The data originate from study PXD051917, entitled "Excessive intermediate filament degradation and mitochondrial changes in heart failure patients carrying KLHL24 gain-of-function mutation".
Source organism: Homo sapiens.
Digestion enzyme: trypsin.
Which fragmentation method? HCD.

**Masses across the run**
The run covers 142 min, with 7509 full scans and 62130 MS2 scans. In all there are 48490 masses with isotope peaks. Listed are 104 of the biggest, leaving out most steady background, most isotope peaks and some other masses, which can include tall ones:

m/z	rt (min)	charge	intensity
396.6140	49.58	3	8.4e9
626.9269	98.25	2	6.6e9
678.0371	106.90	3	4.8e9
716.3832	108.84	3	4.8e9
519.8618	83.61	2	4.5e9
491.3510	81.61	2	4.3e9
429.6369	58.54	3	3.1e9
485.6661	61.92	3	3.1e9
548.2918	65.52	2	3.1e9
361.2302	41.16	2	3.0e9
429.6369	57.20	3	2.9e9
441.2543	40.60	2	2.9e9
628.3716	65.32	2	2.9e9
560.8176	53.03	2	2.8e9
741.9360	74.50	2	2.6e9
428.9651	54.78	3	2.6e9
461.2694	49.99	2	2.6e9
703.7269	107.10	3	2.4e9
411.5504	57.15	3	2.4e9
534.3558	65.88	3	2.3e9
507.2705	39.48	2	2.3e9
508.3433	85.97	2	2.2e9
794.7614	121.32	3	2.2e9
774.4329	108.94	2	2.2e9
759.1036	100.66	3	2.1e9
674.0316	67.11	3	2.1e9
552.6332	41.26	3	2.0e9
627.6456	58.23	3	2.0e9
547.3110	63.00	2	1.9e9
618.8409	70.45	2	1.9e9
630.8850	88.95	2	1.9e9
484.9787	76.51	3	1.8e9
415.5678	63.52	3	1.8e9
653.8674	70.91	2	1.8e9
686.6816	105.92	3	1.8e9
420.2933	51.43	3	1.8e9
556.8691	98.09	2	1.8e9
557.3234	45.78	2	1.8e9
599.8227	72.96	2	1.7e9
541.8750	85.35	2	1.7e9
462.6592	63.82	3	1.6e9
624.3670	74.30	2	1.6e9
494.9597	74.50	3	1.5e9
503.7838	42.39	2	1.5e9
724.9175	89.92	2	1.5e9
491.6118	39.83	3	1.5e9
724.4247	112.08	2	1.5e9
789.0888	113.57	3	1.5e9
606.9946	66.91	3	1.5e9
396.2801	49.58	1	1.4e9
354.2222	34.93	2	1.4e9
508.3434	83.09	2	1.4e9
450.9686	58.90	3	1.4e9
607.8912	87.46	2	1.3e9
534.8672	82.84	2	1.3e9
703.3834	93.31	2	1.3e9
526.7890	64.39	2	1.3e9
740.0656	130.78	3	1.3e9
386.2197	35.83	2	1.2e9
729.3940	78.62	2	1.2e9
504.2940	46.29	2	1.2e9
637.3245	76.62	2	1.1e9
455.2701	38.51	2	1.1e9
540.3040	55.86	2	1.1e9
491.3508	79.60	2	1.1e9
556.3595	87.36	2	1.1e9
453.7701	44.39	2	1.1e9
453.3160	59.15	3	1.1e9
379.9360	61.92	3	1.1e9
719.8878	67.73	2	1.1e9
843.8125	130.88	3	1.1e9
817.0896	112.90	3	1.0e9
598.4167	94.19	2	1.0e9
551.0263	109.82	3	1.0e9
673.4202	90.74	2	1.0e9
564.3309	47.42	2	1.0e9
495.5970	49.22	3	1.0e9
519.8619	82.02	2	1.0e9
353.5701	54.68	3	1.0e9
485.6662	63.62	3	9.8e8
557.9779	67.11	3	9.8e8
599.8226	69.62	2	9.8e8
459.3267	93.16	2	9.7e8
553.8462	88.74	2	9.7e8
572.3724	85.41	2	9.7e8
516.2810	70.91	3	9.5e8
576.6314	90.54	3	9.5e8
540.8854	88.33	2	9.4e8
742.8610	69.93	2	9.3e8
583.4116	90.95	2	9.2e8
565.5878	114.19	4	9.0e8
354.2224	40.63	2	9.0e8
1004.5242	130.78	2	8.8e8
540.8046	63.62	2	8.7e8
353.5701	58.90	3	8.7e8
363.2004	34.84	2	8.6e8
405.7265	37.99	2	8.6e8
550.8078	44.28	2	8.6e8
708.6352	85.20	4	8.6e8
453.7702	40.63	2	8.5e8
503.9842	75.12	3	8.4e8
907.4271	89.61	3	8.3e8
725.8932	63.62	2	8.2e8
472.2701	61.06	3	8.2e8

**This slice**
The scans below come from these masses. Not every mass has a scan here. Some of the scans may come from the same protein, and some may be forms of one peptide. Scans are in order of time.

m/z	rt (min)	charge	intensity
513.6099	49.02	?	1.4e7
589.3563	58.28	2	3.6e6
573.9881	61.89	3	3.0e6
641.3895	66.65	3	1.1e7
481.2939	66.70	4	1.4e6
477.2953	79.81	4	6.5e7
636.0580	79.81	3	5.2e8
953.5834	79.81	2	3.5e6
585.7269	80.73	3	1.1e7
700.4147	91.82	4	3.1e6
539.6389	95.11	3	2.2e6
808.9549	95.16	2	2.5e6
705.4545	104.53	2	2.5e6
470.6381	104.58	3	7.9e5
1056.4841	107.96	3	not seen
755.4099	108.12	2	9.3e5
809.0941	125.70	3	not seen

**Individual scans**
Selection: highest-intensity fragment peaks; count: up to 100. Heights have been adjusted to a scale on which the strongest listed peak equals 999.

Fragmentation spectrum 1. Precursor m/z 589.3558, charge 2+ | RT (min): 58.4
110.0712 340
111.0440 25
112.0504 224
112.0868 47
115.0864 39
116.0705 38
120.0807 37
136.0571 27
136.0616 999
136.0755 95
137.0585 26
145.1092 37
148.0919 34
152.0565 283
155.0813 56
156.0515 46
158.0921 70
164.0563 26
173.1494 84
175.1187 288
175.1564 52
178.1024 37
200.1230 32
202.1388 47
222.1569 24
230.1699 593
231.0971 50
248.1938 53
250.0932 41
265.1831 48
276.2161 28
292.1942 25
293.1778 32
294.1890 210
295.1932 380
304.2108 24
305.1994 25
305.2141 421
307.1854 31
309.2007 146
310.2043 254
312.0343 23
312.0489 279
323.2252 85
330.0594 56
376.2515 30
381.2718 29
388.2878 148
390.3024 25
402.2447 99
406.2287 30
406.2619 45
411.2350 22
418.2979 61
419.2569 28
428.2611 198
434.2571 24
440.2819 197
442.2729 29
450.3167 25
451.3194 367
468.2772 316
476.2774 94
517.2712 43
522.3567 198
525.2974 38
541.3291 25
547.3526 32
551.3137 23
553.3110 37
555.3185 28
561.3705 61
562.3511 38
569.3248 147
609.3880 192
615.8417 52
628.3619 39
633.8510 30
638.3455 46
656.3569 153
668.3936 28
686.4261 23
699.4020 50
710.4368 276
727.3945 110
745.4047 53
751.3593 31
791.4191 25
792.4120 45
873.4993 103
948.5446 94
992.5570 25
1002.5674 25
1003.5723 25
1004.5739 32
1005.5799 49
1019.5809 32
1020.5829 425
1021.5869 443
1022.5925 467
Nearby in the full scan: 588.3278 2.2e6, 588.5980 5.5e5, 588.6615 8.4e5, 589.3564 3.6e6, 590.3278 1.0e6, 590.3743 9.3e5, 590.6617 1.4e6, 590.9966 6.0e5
Ranking: no reliable match

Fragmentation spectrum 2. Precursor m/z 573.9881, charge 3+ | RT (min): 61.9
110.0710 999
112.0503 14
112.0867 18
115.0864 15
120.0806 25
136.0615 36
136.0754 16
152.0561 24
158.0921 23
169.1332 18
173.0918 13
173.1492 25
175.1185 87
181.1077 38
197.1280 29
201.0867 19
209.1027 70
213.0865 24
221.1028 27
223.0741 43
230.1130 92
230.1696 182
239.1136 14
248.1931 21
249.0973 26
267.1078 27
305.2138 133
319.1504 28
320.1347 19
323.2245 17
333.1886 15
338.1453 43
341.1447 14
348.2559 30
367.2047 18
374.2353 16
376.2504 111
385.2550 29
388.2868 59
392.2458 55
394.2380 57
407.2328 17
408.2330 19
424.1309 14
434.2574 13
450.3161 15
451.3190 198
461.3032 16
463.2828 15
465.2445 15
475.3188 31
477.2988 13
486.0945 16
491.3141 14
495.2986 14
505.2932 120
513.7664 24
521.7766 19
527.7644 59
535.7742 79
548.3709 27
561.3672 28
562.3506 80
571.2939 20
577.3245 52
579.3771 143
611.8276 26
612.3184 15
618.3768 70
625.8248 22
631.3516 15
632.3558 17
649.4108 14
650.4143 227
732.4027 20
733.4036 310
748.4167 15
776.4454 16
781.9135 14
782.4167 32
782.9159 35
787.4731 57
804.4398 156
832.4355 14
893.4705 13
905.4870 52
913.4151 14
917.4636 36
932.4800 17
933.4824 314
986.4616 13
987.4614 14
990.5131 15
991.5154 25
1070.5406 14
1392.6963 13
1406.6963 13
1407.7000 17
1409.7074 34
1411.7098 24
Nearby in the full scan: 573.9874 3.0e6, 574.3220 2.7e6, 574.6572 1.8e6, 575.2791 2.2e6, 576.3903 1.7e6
Ranking:
- (tmtpro)-AELDAEHAQK(tmtpro) 0.99
Protein: Dysbindin (DTNBP1, Q96EV8)
Identified fragments: 451.3190 = y1, 579.3771 = y2, 650.4143 = y3, 787.4731 = y4, 394.2380 = y4 2+, 376.2504 = b1, 505.2932 = b2, 618.3768 = b3, 733.4036 = b4, 804.4398 = b5, 933.4824 = b6, 1070.5406 = b7, 535.7742 = b7 2+, 571.2939 = b8 2+, 561.3672 = y2-H2O, 562.3506 = y2-NH3, 348.2559 = a1, 477.2988 = a2, 776.4454 = a5, 905.4870 = a6, 173.0918 = int AE-CO, 181.1077 = int HA-CO, 201.0867 = int AE, 209.1027 = int HA, 239.1136 = int EH-CO, 249.0973 = int EH-H2O, 267.1078 = int EH, 320.1347 = int AEH-H2O, 338.1453 = int AEH, 110.0710 = imm(H), 305.2138 = cleaved tag

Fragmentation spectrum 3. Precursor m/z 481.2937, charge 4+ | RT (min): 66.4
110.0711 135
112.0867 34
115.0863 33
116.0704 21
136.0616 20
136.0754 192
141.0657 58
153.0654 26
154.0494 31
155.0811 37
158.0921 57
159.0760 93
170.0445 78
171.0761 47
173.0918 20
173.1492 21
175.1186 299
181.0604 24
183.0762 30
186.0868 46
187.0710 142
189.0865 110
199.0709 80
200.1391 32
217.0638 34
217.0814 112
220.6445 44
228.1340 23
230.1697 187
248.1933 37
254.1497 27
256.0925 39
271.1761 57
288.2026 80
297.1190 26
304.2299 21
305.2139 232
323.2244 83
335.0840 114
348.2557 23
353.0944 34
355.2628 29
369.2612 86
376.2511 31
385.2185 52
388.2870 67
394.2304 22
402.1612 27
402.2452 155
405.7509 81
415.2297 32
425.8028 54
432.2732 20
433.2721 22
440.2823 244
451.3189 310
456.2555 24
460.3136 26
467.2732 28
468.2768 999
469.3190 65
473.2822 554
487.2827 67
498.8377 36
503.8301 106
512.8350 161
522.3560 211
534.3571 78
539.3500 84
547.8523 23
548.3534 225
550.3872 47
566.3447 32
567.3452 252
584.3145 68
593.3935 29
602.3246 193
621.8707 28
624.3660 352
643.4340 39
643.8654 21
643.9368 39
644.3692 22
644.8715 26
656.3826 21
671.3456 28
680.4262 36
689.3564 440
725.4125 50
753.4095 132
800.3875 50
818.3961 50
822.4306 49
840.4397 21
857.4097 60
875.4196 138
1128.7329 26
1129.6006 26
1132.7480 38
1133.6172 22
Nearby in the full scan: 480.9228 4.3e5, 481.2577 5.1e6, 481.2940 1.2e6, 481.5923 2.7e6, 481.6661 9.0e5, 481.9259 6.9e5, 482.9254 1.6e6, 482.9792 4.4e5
Ranking:
- (tmtpro)-K(tmtpro)LSSAM(ox)SAAK(tmtpro) 0.99
Protein: Malate dehydrogenase, cytoplasmic (MDH1, P40925)
Identified fragments: 451.3189 = y1, 522.3560 = y2, 593.3935 = y3, 680.4262 = y4, 369.2612 = b1 2+, 425.8028 = b2 2+, 469.3190 = b3 2+, 512.8350 = b4 2+, 548.3534 = b5 2+, 621.8707 = b6 2+, 584.3145 = y9-H2O 2+, 460.3136 = b3-H2O 2+, 503.8301 = b4-H2O 2+, 539.3500 = b5-H2O 2+, 656.3826 = b7-H2O 2+, 305.2139 = cleaved tag
Probable co-eluting peptide: (tmtpro)-YVGESEANIR/3 at m/z 481.26, with 175.1186 = y1, 288.2026 = y2, 402.2452 = y3, 473.2822 = y4, 567.3452 = b2, 602.3246 = y5, 624.3660 = b3, 689.3564 = y6, 753.4095 = b4, 818.3961 = y7, 840.4397 = b5, 875.4196 = y8

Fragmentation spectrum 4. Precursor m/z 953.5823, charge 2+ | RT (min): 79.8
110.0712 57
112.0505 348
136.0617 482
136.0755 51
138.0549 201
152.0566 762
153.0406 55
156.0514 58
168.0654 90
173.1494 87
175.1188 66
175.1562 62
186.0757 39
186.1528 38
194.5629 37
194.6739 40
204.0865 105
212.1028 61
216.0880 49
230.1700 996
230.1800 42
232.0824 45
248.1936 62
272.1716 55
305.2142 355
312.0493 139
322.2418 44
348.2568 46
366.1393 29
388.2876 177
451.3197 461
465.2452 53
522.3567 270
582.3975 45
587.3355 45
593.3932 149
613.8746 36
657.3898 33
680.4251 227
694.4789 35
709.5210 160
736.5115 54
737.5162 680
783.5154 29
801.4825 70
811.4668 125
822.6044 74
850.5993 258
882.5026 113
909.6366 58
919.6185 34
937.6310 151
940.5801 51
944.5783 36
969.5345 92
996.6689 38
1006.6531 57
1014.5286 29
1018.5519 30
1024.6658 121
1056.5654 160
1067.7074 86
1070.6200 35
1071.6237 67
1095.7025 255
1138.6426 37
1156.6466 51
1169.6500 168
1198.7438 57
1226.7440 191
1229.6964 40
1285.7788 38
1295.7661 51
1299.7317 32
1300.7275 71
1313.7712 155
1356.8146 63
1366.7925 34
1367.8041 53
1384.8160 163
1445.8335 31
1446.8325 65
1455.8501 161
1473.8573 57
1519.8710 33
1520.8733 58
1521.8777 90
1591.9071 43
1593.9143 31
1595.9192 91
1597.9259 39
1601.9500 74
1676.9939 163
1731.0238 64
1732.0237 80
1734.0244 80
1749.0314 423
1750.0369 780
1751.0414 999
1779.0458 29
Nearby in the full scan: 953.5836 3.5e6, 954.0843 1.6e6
Relative to scan 3, this peptide measures about 16.00 Da lighter. Shared peaks include that scan's y1, y2, y3 and y4. Shifted by that mass, divided by the ion's charge: scan 3's b6 2+ to 613.8746.
Ranking:
- (tmtpro)-K(tmtpro)LSSAMSAAK(tmtpro) 0.99
Protein: Malate dehydrogenase, cytoplasmic (MDH1, P40925)
Identified fragments: 451.3197 = y1, 522.3567 = y2, 593.3932 = y3, 680.4251 = y4, 811.4668 = y5, 882.5026 = y6, 969.5345 = y7, 1056.5654 = y8, 1169.6500 = y9, 737.5162 = b1, 850.5993 = b2, 937.6310 = b3, 1024.6658 = b4, 1095.7025 = b5, 1226.7440 = b6, 613.8746 = b6 2+, 1313.7712 = b7, 657.3898 = b7 2+, 1384.8160 = b8, 1455.8501 = b9, 919.6185 = b3-H2O, 1006.6531 = b4-H2O, 1295.7661 = b7-H2O, 1366.7925 = b8-H2O, 709.5210 = a1, 822.6044 = a2, 909.6366 = a3, 996.6689 = a4, 1067.7074 = a5, 1198.7438 = a6, 1285.7788 = a7, 1356.8146 = a8, 944.5783 = prec-H2O 2+, 305.2142 = cleaved tag, 1367.8041 = b8-H2O M+1

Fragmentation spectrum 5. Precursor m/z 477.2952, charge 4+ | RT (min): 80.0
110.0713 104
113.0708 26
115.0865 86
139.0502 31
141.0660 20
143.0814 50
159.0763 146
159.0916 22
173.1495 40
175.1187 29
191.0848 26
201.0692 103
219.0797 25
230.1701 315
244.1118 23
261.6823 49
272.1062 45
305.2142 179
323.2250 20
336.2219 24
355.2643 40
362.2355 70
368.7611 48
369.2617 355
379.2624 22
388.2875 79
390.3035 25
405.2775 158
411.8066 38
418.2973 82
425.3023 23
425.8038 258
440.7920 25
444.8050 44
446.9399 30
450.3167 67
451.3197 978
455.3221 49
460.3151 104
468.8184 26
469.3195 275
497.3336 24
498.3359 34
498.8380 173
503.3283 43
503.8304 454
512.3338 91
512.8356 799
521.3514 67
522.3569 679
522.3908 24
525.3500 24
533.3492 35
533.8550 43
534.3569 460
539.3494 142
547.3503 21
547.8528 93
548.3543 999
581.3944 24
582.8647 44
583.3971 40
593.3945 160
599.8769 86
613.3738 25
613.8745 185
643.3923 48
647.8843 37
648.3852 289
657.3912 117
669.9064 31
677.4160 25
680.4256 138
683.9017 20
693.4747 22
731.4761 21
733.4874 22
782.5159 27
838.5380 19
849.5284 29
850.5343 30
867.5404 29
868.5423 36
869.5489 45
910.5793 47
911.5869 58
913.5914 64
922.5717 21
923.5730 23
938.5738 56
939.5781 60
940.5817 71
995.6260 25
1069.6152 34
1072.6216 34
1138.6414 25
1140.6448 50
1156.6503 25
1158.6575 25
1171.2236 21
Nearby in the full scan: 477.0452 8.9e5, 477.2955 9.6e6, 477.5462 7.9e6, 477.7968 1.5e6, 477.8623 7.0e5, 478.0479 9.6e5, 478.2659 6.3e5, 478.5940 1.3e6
The same neutral mass as scan 4, in a different charge state and at about the same time. Recurring here: that scan's b6 2+, b7 2+, y1, y2, y3 and y4.
Ranking:
- (tmtpro)-K(tmtpro)LSSAMSAAK(tmtpro) 0.99
Protein: Malate dehydrogenase, cytoplasmic (MDH1, P40925)
Identified fragments: 451.3197 = y1, 522.3569 = y2, 261.6823 = y2 2+, 593.3945 = y3, 680.4256 = y4, 369.2617 = b1 2+, 425.8038 = b2 2+, 469.3195 = b3 2+, 512.8356 = b4 2+, 548.3543 = b5 2+, 613.8745 = b6 2+, 657.3912 = b7 2+, 460.3151 = b3-H2O 2+, 503.8304 = b4-H2O 2+, 539.3494 = b5-H2O 2+, 648.3852 = b7-H2O 2+, 683.9017 = b8-H2O 2+, 115.0865 = int AA-CO, 141.0660 = int SA-H2O, 143.0814 = int AA, 159.0763 = int SA, 191.0848 = int MS-CO, 201.0692 = int MS-H2O, 219.0797 = int MS, 305.2142 = cleaved tag

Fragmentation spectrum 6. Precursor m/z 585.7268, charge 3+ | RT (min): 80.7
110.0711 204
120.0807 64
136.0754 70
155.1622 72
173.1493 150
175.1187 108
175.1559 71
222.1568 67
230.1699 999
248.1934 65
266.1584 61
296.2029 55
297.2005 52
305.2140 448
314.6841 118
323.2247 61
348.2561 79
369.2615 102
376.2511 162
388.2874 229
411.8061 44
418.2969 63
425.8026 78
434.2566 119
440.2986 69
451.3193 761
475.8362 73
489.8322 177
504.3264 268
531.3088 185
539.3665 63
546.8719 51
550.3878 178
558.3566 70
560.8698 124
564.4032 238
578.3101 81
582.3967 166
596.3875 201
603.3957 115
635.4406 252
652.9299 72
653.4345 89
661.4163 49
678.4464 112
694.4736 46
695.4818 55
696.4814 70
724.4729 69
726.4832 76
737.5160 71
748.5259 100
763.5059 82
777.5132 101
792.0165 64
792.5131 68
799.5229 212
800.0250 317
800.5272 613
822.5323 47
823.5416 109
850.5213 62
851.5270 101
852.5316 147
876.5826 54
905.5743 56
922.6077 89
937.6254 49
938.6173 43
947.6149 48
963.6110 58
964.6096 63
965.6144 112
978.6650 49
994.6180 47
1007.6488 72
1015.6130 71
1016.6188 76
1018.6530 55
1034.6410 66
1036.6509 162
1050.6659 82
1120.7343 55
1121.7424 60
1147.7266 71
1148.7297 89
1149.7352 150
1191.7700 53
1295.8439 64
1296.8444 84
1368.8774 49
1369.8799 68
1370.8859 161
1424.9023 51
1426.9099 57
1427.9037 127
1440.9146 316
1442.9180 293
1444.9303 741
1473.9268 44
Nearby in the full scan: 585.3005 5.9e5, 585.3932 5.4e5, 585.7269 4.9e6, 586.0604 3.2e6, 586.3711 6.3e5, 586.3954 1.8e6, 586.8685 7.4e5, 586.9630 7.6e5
Ranking:
- (tmtpro)-AK(tmtpro)AQIALK(tmtpro) 0.99
Protein: Malate dehydrogenase, cytoplasmic (MDH1, P40925)
Identified fragments: 451.3193 = y1, 564.4032 = y2, 635.4406 = y3, 748.5259 = y4, 876.5826 = y5, 947.6149 = y6, 376.2511 = b1, 440.2986 = b3 2+, 1007.6488 = b4, 504.3264 = b4 2+, 1120.7343 = b5, 560.8698 = b5 2+, 1191.7700 = b6, 596.3875 = b6 2+, 652.9299 = b7 2+, 348.2561 = a1, 305.2140 = cleaved tag, 653.4345 = b7 2+ M+1, 1121.7424 = b5 M+1

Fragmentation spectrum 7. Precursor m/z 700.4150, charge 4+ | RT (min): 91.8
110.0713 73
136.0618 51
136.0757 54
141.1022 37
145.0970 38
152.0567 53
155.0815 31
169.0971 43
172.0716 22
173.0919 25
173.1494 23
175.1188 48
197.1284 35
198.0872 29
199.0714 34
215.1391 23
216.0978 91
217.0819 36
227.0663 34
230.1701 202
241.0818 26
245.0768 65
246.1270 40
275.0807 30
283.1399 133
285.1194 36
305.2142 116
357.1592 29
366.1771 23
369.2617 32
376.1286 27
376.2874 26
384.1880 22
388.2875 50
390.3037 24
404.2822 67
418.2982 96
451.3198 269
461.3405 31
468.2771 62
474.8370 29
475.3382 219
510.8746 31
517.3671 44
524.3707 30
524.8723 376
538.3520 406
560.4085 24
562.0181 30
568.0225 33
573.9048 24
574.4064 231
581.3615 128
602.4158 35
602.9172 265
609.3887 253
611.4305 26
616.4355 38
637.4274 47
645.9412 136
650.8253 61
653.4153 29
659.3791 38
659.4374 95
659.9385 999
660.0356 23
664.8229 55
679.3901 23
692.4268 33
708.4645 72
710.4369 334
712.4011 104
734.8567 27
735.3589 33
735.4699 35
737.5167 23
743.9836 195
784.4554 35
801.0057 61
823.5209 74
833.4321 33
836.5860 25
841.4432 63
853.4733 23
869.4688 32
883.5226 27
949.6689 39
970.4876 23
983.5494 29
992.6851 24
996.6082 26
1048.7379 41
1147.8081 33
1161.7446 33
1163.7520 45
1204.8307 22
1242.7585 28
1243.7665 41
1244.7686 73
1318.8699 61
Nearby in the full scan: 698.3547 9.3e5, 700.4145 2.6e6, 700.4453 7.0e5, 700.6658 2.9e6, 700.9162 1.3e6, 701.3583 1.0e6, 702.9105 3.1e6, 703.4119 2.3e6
Ranking:
- (tmtpro)-K(tmtpro)VIVVGNPANTNC(cam)LTASK(tmtpro) 0.99
Protein: Malate dehydrogenase, cytoplasmic (MDH1, P40925)
Identified fragments: 451.3198 = y1, 538.3520 = y2, 609.3887 = y3, 710.4369 = y4, 823.5209 = y5, 983.5494 = y6, 737.5167 = b1, 369.2617 = b1 2+, 836.5860 = b2, 949.6689 = b3, 475.3382 = b3 2+, 1048.7379 = b4, 524.8723 = b4 2+, 1147.8081 = b5, 574.4064 = b5 2+, 1204.8307 = b6, 602.9172 = b6 2+, 1318.8699 = b7, 659.9385 = b7 2+, 708.4645 = b8 2+, 743.9836 = b9 2+, 801.0057 = b10 2+, 692.4268 = y4-H2O, 735.4699 = b9-NH3 2+, 141.1022 = int PA-CO, 145.0970 = int TA-CO, 155.0815 = int TA-H2O, 169.0971 = int PA, 172.0716 = int GN, 173.0919 = int TA, 197.1284 = int LT-H2O, 198.0872 = int NT-H2O, 215.1391 = int LT, 216.0978 = int NT, 275.0807 = int NC(cam), 283.1399 = int NPA, 376.1286 = int TNC(cam), 384.1880 = int PANT, 305.2142 = cleaved tag

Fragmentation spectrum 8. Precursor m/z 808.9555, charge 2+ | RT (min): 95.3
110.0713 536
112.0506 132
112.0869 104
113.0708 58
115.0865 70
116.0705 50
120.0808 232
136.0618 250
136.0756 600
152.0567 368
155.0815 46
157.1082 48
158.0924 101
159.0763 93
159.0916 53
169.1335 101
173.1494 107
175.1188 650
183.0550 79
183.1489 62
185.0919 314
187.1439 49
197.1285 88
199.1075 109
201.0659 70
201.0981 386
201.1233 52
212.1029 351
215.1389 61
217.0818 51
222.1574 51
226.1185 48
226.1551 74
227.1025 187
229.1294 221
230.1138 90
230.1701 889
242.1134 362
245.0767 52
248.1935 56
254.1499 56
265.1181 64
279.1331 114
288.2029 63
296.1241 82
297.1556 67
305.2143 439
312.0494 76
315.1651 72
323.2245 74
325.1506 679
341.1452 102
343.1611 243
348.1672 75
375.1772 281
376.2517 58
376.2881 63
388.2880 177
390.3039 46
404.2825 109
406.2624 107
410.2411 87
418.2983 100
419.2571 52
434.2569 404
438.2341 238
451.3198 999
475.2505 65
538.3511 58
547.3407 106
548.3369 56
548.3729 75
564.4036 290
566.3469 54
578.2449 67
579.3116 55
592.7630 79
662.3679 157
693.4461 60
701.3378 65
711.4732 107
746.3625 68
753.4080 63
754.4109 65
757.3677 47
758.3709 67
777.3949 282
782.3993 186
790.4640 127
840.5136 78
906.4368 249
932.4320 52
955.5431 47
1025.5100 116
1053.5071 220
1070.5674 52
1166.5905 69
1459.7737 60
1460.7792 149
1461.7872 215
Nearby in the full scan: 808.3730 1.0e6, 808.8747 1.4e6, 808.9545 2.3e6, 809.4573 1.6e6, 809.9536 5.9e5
Ranking:
- (tmtpro)-EIDDEFIK(tmtpro) 0.99
Protein: Atlastin-1 (ATL1, Q8WXF7)
Identified fragments: 451.3198 = y1, 564.4036 = y2, 711.4732 = y3, 840.5136 = y4, 955.5431 = y5, 1070.5674 = y6, 434.2569 = b1, 547.3407 = b2, 662.3679 = b3, 777.3949 = b4, 906.4368 = b5, 1053.5071 = b6, 1166.5905 = b7, 406.2624 = a1, 1025.5100 = a6, 120.0808 = imm(F), 305.2143 = cleaved tag

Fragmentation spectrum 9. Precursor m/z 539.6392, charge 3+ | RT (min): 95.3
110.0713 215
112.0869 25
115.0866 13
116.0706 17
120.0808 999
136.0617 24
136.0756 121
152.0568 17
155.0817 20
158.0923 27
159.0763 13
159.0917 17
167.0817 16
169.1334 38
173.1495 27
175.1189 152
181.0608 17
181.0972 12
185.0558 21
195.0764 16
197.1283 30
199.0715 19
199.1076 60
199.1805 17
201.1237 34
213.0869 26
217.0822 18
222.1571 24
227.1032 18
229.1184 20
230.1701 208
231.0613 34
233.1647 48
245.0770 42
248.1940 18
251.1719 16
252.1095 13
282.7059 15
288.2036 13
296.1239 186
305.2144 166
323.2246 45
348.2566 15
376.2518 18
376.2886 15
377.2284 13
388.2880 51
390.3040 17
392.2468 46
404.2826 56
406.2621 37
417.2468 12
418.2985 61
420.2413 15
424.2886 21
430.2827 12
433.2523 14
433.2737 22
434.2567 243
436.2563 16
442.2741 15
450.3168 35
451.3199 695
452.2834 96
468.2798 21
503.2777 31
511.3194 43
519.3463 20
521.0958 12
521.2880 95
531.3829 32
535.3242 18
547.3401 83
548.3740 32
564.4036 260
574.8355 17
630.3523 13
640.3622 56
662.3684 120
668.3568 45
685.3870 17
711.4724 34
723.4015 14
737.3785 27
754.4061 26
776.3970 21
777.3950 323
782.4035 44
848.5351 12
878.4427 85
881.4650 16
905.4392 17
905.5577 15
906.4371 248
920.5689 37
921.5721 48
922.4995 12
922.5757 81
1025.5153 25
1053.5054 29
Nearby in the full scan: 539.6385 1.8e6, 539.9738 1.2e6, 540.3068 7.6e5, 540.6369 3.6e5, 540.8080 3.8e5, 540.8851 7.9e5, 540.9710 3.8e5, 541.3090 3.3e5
The same neutral mass as scan 8, at another charge and at about the same time. Recurring here: scan 8's b2, b3, b4, b5, b6, y1, y2 and y3.
Ranking:
- (tmtpro)-EIDDEFIK(tmtpro) 0.99
Protein: Atlastin-1 (ATL1, Q8WXF7)
Identified fragments: 451.3199 = y1, 564.4036 = y2, 282.7059 = y2 2+, 711.4724 = y3, 434.2567 = b1, 547.3401 = b2, 662.3684 = b3, 777.3950 = b4, 906.4371 = b5, 1053.5054 = b6, 406.2621 = a1, 519.3463 = a2, 878.4427 = a5, 1025.5153 = a6, 201.1237 = int ID-CO, 217.0822 = int DE-CO, 229.1184 = int ID, 231.0613 = int DD, 245.0770 = int DE, 120.0808 = imm(F), 305.2144 = cleaved tag

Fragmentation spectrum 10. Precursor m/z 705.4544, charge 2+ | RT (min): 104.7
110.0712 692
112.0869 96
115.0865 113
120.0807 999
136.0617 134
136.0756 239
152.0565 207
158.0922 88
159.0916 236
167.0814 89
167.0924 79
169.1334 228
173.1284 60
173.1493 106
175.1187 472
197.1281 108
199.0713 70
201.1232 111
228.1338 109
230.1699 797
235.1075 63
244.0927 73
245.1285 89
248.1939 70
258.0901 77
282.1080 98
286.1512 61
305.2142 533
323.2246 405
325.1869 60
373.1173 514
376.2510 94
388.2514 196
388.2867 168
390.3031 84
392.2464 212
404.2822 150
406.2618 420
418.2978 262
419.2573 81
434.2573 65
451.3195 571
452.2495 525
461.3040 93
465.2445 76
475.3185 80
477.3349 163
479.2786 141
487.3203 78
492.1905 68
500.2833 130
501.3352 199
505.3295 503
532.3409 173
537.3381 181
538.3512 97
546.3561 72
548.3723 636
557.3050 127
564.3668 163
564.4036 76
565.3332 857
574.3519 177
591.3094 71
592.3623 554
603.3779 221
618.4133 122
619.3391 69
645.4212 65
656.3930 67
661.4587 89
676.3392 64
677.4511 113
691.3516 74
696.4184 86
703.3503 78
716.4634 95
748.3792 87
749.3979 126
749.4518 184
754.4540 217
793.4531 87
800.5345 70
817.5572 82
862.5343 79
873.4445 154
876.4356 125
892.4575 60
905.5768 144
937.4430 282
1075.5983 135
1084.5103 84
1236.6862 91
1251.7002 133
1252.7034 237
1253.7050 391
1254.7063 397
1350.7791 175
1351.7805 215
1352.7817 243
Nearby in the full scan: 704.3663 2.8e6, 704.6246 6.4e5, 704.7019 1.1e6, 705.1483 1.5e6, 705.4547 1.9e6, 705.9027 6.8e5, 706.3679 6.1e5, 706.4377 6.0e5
Ranking:
- (tmtpro)-TVPFLPK(tmtpro) 0.90
Protein: Dysbindin (DTNBP1, Q96EV8)
Identified fragments: 451.3195 = y1, 548.3723 = y2, 661.4587 = y3, 905.5768 = y5, 406.2618 = b1, 505.3295 = b2, 749.4518 = b4, 862.5343 = b5, 487.3203 = b2-H2O, 477.3349 = a2, 120.0807 = imm(F), 305.2142 = cleaved tag

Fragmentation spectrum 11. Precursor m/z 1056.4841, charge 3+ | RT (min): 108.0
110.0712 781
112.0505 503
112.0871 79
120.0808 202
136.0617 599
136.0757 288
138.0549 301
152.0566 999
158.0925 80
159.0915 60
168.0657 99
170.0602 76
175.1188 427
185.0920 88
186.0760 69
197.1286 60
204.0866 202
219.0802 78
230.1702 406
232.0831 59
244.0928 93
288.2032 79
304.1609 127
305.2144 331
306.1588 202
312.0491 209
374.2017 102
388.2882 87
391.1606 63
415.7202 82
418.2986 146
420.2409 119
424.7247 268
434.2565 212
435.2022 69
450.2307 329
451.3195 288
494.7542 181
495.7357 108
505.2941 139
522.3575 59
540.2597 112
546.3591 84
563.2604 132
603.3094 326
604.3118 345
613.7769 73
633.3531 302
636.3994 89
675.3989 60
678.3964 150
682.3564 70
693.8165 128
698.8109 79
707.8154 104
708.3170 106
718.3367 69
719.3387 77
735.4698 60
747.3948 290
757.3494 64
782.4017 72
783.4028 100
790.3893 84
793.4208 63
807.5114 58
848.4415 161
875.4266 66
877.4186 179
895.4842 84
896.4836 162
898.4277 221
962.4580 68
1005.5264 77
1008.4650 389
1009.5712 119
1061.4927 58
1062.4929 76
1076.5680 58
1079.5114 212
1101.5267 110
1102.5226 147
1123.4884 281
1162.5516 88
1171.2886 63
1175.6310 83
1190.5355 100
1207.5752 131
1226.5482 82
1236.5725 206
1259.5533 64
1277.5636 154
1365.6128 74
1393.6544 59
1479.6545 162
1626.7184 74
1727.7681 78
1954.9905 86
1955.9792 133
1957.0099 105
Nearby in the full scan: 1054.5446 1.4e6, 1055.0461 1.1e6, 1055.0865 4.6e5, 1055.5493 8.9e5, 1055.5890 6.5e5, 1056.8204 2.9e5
Ranking:
- (tmtpro)-EAQNTC(cam)AM(ox)LTTFNEIDMSNIQEMR 0.99
Protein: Dihydrolipoyllysine-residue succinyltransferase component of 2-oxoglutarate dehydrogenase complex, mitochondrial (DLST, P36957)
Identified fragments: 175.1188 = y1, 306.1588 = y2, 435.2022 = y3, 563.2604 = y4, 790.3893 = y6, 877.4186 = y7, 1123.4884 = y9, 1236.5725 = y10, 1365.6128 = y11, 1479.6545 = y12, 1626.7184 = y13, 1727.7681 = y14, 434.2565 = b1, 505.2941 = b2, 633.3531 = b3, 747.3948 = b4, 848.4415 = b5, 1008.4650 = b6, 1079.5114 = b7, 1226.5482 = b8, 158.0925 = y1-NH3, 962.4580 = y16-H2O 2+, 1061.4927 = b7-H2O, 1062.4929 = b7-NH3, 1162.5516 = b8-CH4SO, 391.1606 = int FNE, 112.0871 = imm(R-NH3), 120.0808 = imm(F), 305.2144 = cleaved tag

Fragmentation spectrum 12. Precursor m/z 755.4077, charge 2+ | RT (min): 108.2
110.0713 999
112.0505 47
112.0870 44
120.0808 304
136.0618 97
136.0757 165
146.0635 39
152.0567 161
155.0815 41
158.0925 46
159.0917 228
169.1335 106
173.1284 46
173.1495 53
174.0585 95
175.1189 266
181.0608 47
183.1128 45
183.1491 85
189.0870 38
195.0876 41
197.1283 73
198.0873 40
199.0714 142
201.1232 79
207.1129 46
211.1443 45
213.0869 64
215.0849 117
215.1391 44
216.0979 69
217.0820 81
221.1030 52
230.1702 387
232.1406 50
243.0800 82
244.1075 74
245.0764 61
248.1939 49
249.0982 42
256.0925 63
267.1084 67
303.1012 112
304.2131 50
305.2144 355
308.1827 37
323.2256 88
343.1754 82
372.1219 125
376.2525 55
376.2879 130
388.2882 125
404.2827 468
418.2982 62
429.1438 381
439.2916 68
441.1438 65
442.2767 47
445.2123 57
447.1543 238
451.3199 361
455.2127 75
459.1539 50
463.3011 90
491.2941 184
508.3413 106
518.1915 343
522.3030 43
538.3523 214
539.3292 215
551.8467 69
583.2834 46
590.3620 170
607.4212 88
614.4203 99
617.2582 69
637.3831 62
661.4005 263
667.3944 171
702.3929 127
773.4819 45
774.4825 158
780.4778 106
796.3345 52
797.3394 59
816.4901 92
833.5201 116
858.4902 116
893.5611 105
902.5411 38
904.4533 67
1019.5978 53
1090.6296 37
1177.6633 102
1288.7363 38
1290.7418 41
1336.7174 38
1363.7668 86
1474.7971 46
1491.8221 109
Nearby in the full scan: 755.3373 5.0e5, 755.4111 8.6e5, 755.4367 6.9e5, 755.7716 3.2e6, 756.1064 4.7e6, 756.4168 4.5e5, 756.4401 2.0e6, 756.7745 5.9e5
Ranking:
- (ac)-MESGAVLLESK(tmtpro) 0.99
Protein: GDNF-inducible zinc finger protein 1 (GZF1, Q9H116)
Identified fragments: 451.3199 = y1, 538.3523 = y2, 667.3944 = y3, 780.4778 = y4, 893.5611 = y5, 174.0585 = b1, 303.1012 = b2, 447.1543 = b4, 518.1915 = b5, 617.2582 = b6, 551.8467 = y8-H2O 2+, 372.1219 = b3-H2O, 429.1438 = b4-H2O, 146.0635 = a1, 198.0873 = int SGA-H2O, 216.0979 = int SGA, 305.2144 = cleaved tag
Probable co-eluting peptide: (tmtpro)-WVAIQSVSAWPEK(tmtpro)R/3 at m/z 755.77, with 175.1189 = y1, 590.3620 = b2, 607.4212 = y2, 661.4005 = b3, 774.4825 = b4, 833.5201 = y4, 902.5411 = b5, 1019.5978 = y5, 1090.6296 = y6, 1177.6633 = y7, 1363.7668 = y9, 1491.8221 = y10

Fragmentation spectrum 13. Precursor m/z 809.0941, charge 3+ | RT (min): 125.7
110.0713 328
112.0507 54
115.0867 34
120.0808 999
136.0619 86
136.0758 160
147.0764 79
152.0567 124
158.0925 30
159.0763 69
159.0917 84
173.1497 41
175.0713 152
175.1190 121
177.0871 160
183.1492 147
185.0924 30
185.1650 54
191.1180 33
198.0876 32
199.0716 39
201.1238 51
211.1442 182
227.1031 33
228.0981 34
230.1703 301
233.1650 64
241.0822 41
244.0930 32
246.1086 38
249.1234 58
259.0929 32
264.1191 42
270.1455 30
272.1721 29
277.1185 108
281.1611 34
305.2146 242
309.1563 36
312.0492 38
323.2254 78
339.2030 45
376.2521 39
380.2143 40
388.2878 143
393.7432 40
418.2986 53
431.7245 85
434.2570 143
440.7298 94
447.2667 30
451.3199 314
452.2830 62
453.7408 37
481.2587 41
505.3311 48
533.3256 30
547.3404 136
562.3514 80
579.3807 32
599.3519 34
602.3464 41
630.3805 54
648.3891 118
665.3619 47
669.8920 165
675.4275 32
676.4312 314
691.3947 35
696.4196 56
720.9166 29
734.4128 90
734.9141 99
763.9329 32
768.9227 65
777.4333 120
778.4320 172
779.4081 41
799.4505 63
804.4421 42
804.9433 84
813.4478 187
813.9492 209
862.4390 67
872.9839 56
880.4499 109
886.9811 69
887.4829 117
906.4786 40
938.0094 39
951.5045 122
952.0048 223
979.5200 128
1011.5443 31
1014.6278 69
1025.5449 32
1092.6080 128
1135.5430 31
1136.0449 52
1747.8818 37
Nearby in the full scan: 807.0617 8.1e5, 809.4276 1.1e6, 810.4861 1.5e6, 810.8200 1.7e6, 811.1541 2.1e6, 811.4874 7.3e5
Ranking:
- (tmtpro)-ELTEEK(tmtpro)ESAFEFLSSA 0.99
Protein: Malate dehydrogenase, cytoplasmic (MDH1, P40925)
Identified fragments: 177.0871 = y2, 264.1191 = y3, 434.2570 = b1, 547.3404 = b2, 648.3891 = b3, 777.4333 = b4, 906.4786 = b5, 669.8920 = b6 2+, 734.4128 = b7 2+, 813.4478 = b9 2+, 886.9811 = b10 2+, 951.5045 = b11 2+, 159.0763 = y2-H2O, 246.1086 = y3-H2O, 630.3805 = b3-H2O, 768.9227 = b8-H2O 2+, 804.4421 = b9-H2O 2+, 691.3947 = int EEK(tmtpro), 778.4320 = int EK(tmtpro)ES, 120.0808 = imm(F), 305.2146 = cleaved tag, 734.9141 = b7 2+ M+1, 813.9492 = b9 2+ M+1, 887.4829 = b10 2+ M+1, 952.0048 = b11 2+ M+1

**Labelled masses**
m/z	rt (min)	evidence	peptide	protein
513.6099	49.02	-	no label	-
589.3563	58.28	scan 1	no label	-
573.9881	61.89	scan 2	(tmtpro)-AELDAEHAQK(tmtpro)	DTNBP1
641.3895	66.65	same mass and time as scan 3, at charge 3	(tmtpro)-K(tmtpro)LSSAM(ox)SAAK(tmtpro)	MDH1
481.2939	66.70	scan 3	(tmtpro)-K(tmtpro)LSSAM(ox)SAAK(tmtpro)	MDH1
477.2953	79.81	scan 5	(tmtpro)-K(tmtpro)LSSAMSAAK(tmtpro)	MDH1
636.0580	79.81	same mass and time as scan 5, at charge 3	(tmtpro)-K(tmtpro)LSSAMSAAK(tmtpro)	MDH1
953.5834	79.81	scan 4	(tmtpro)-K(tmtpro)LSSAMSAAK(tmtpro)	MDH1
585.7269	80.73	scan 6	(tmtpro)-AK(tmtpro)AQIALK(tmtpro)	MDH1
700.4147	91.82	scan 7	(tmtpro)-K(tmtpro)VIVVGNPANTNC(cam)LTASK(tmtpro)	MDH1
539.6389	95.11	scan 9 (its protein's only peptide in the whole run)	(tmtpro)-EIDDEFIK(tmtpro)	ATL1 (rests on one peptide)
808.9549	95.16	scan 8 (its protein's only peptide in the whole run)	(tmtpro)-EIDDEFIK(tmtpro)	ATL1 (rests on one peptide)
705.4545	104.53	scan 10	(tmtpro)-TVPFLPK(tmtpro)	DTNBP1
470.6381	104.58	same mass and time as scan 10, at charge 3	(tmtpro)-TVPFLPK(tmtpro)	DTNBP1
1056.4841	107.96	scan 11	(tmtpro)-EAQNTC(cam)AM(ox)LTTFNEIDMSNIQEMR	DLST
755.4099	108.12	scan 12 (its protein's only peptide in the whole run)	(ac)-MESGAVLLESK(tmtpro)	GZF1 (rests on one peptide)
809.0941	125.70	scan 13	(tmtpro)-ELTEEK(tmtpro)ESAFEFLSSA	MDH1

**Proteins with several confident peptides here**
- Scans 2 and 10: 2 peptides of Dysbindin (DTNBP1, Q96EV8). These scans cover residues 38-44 and 171-180 of its 351 residues.
- Scans 3, 4, 5, 6, 7 and 13: 4 peptides of Malate dehydrogenase, cytoplasmic (MDH1, P40925). These scans cover residues 125-142, 163-170, 239-248 and 319-334 of its 334 residues.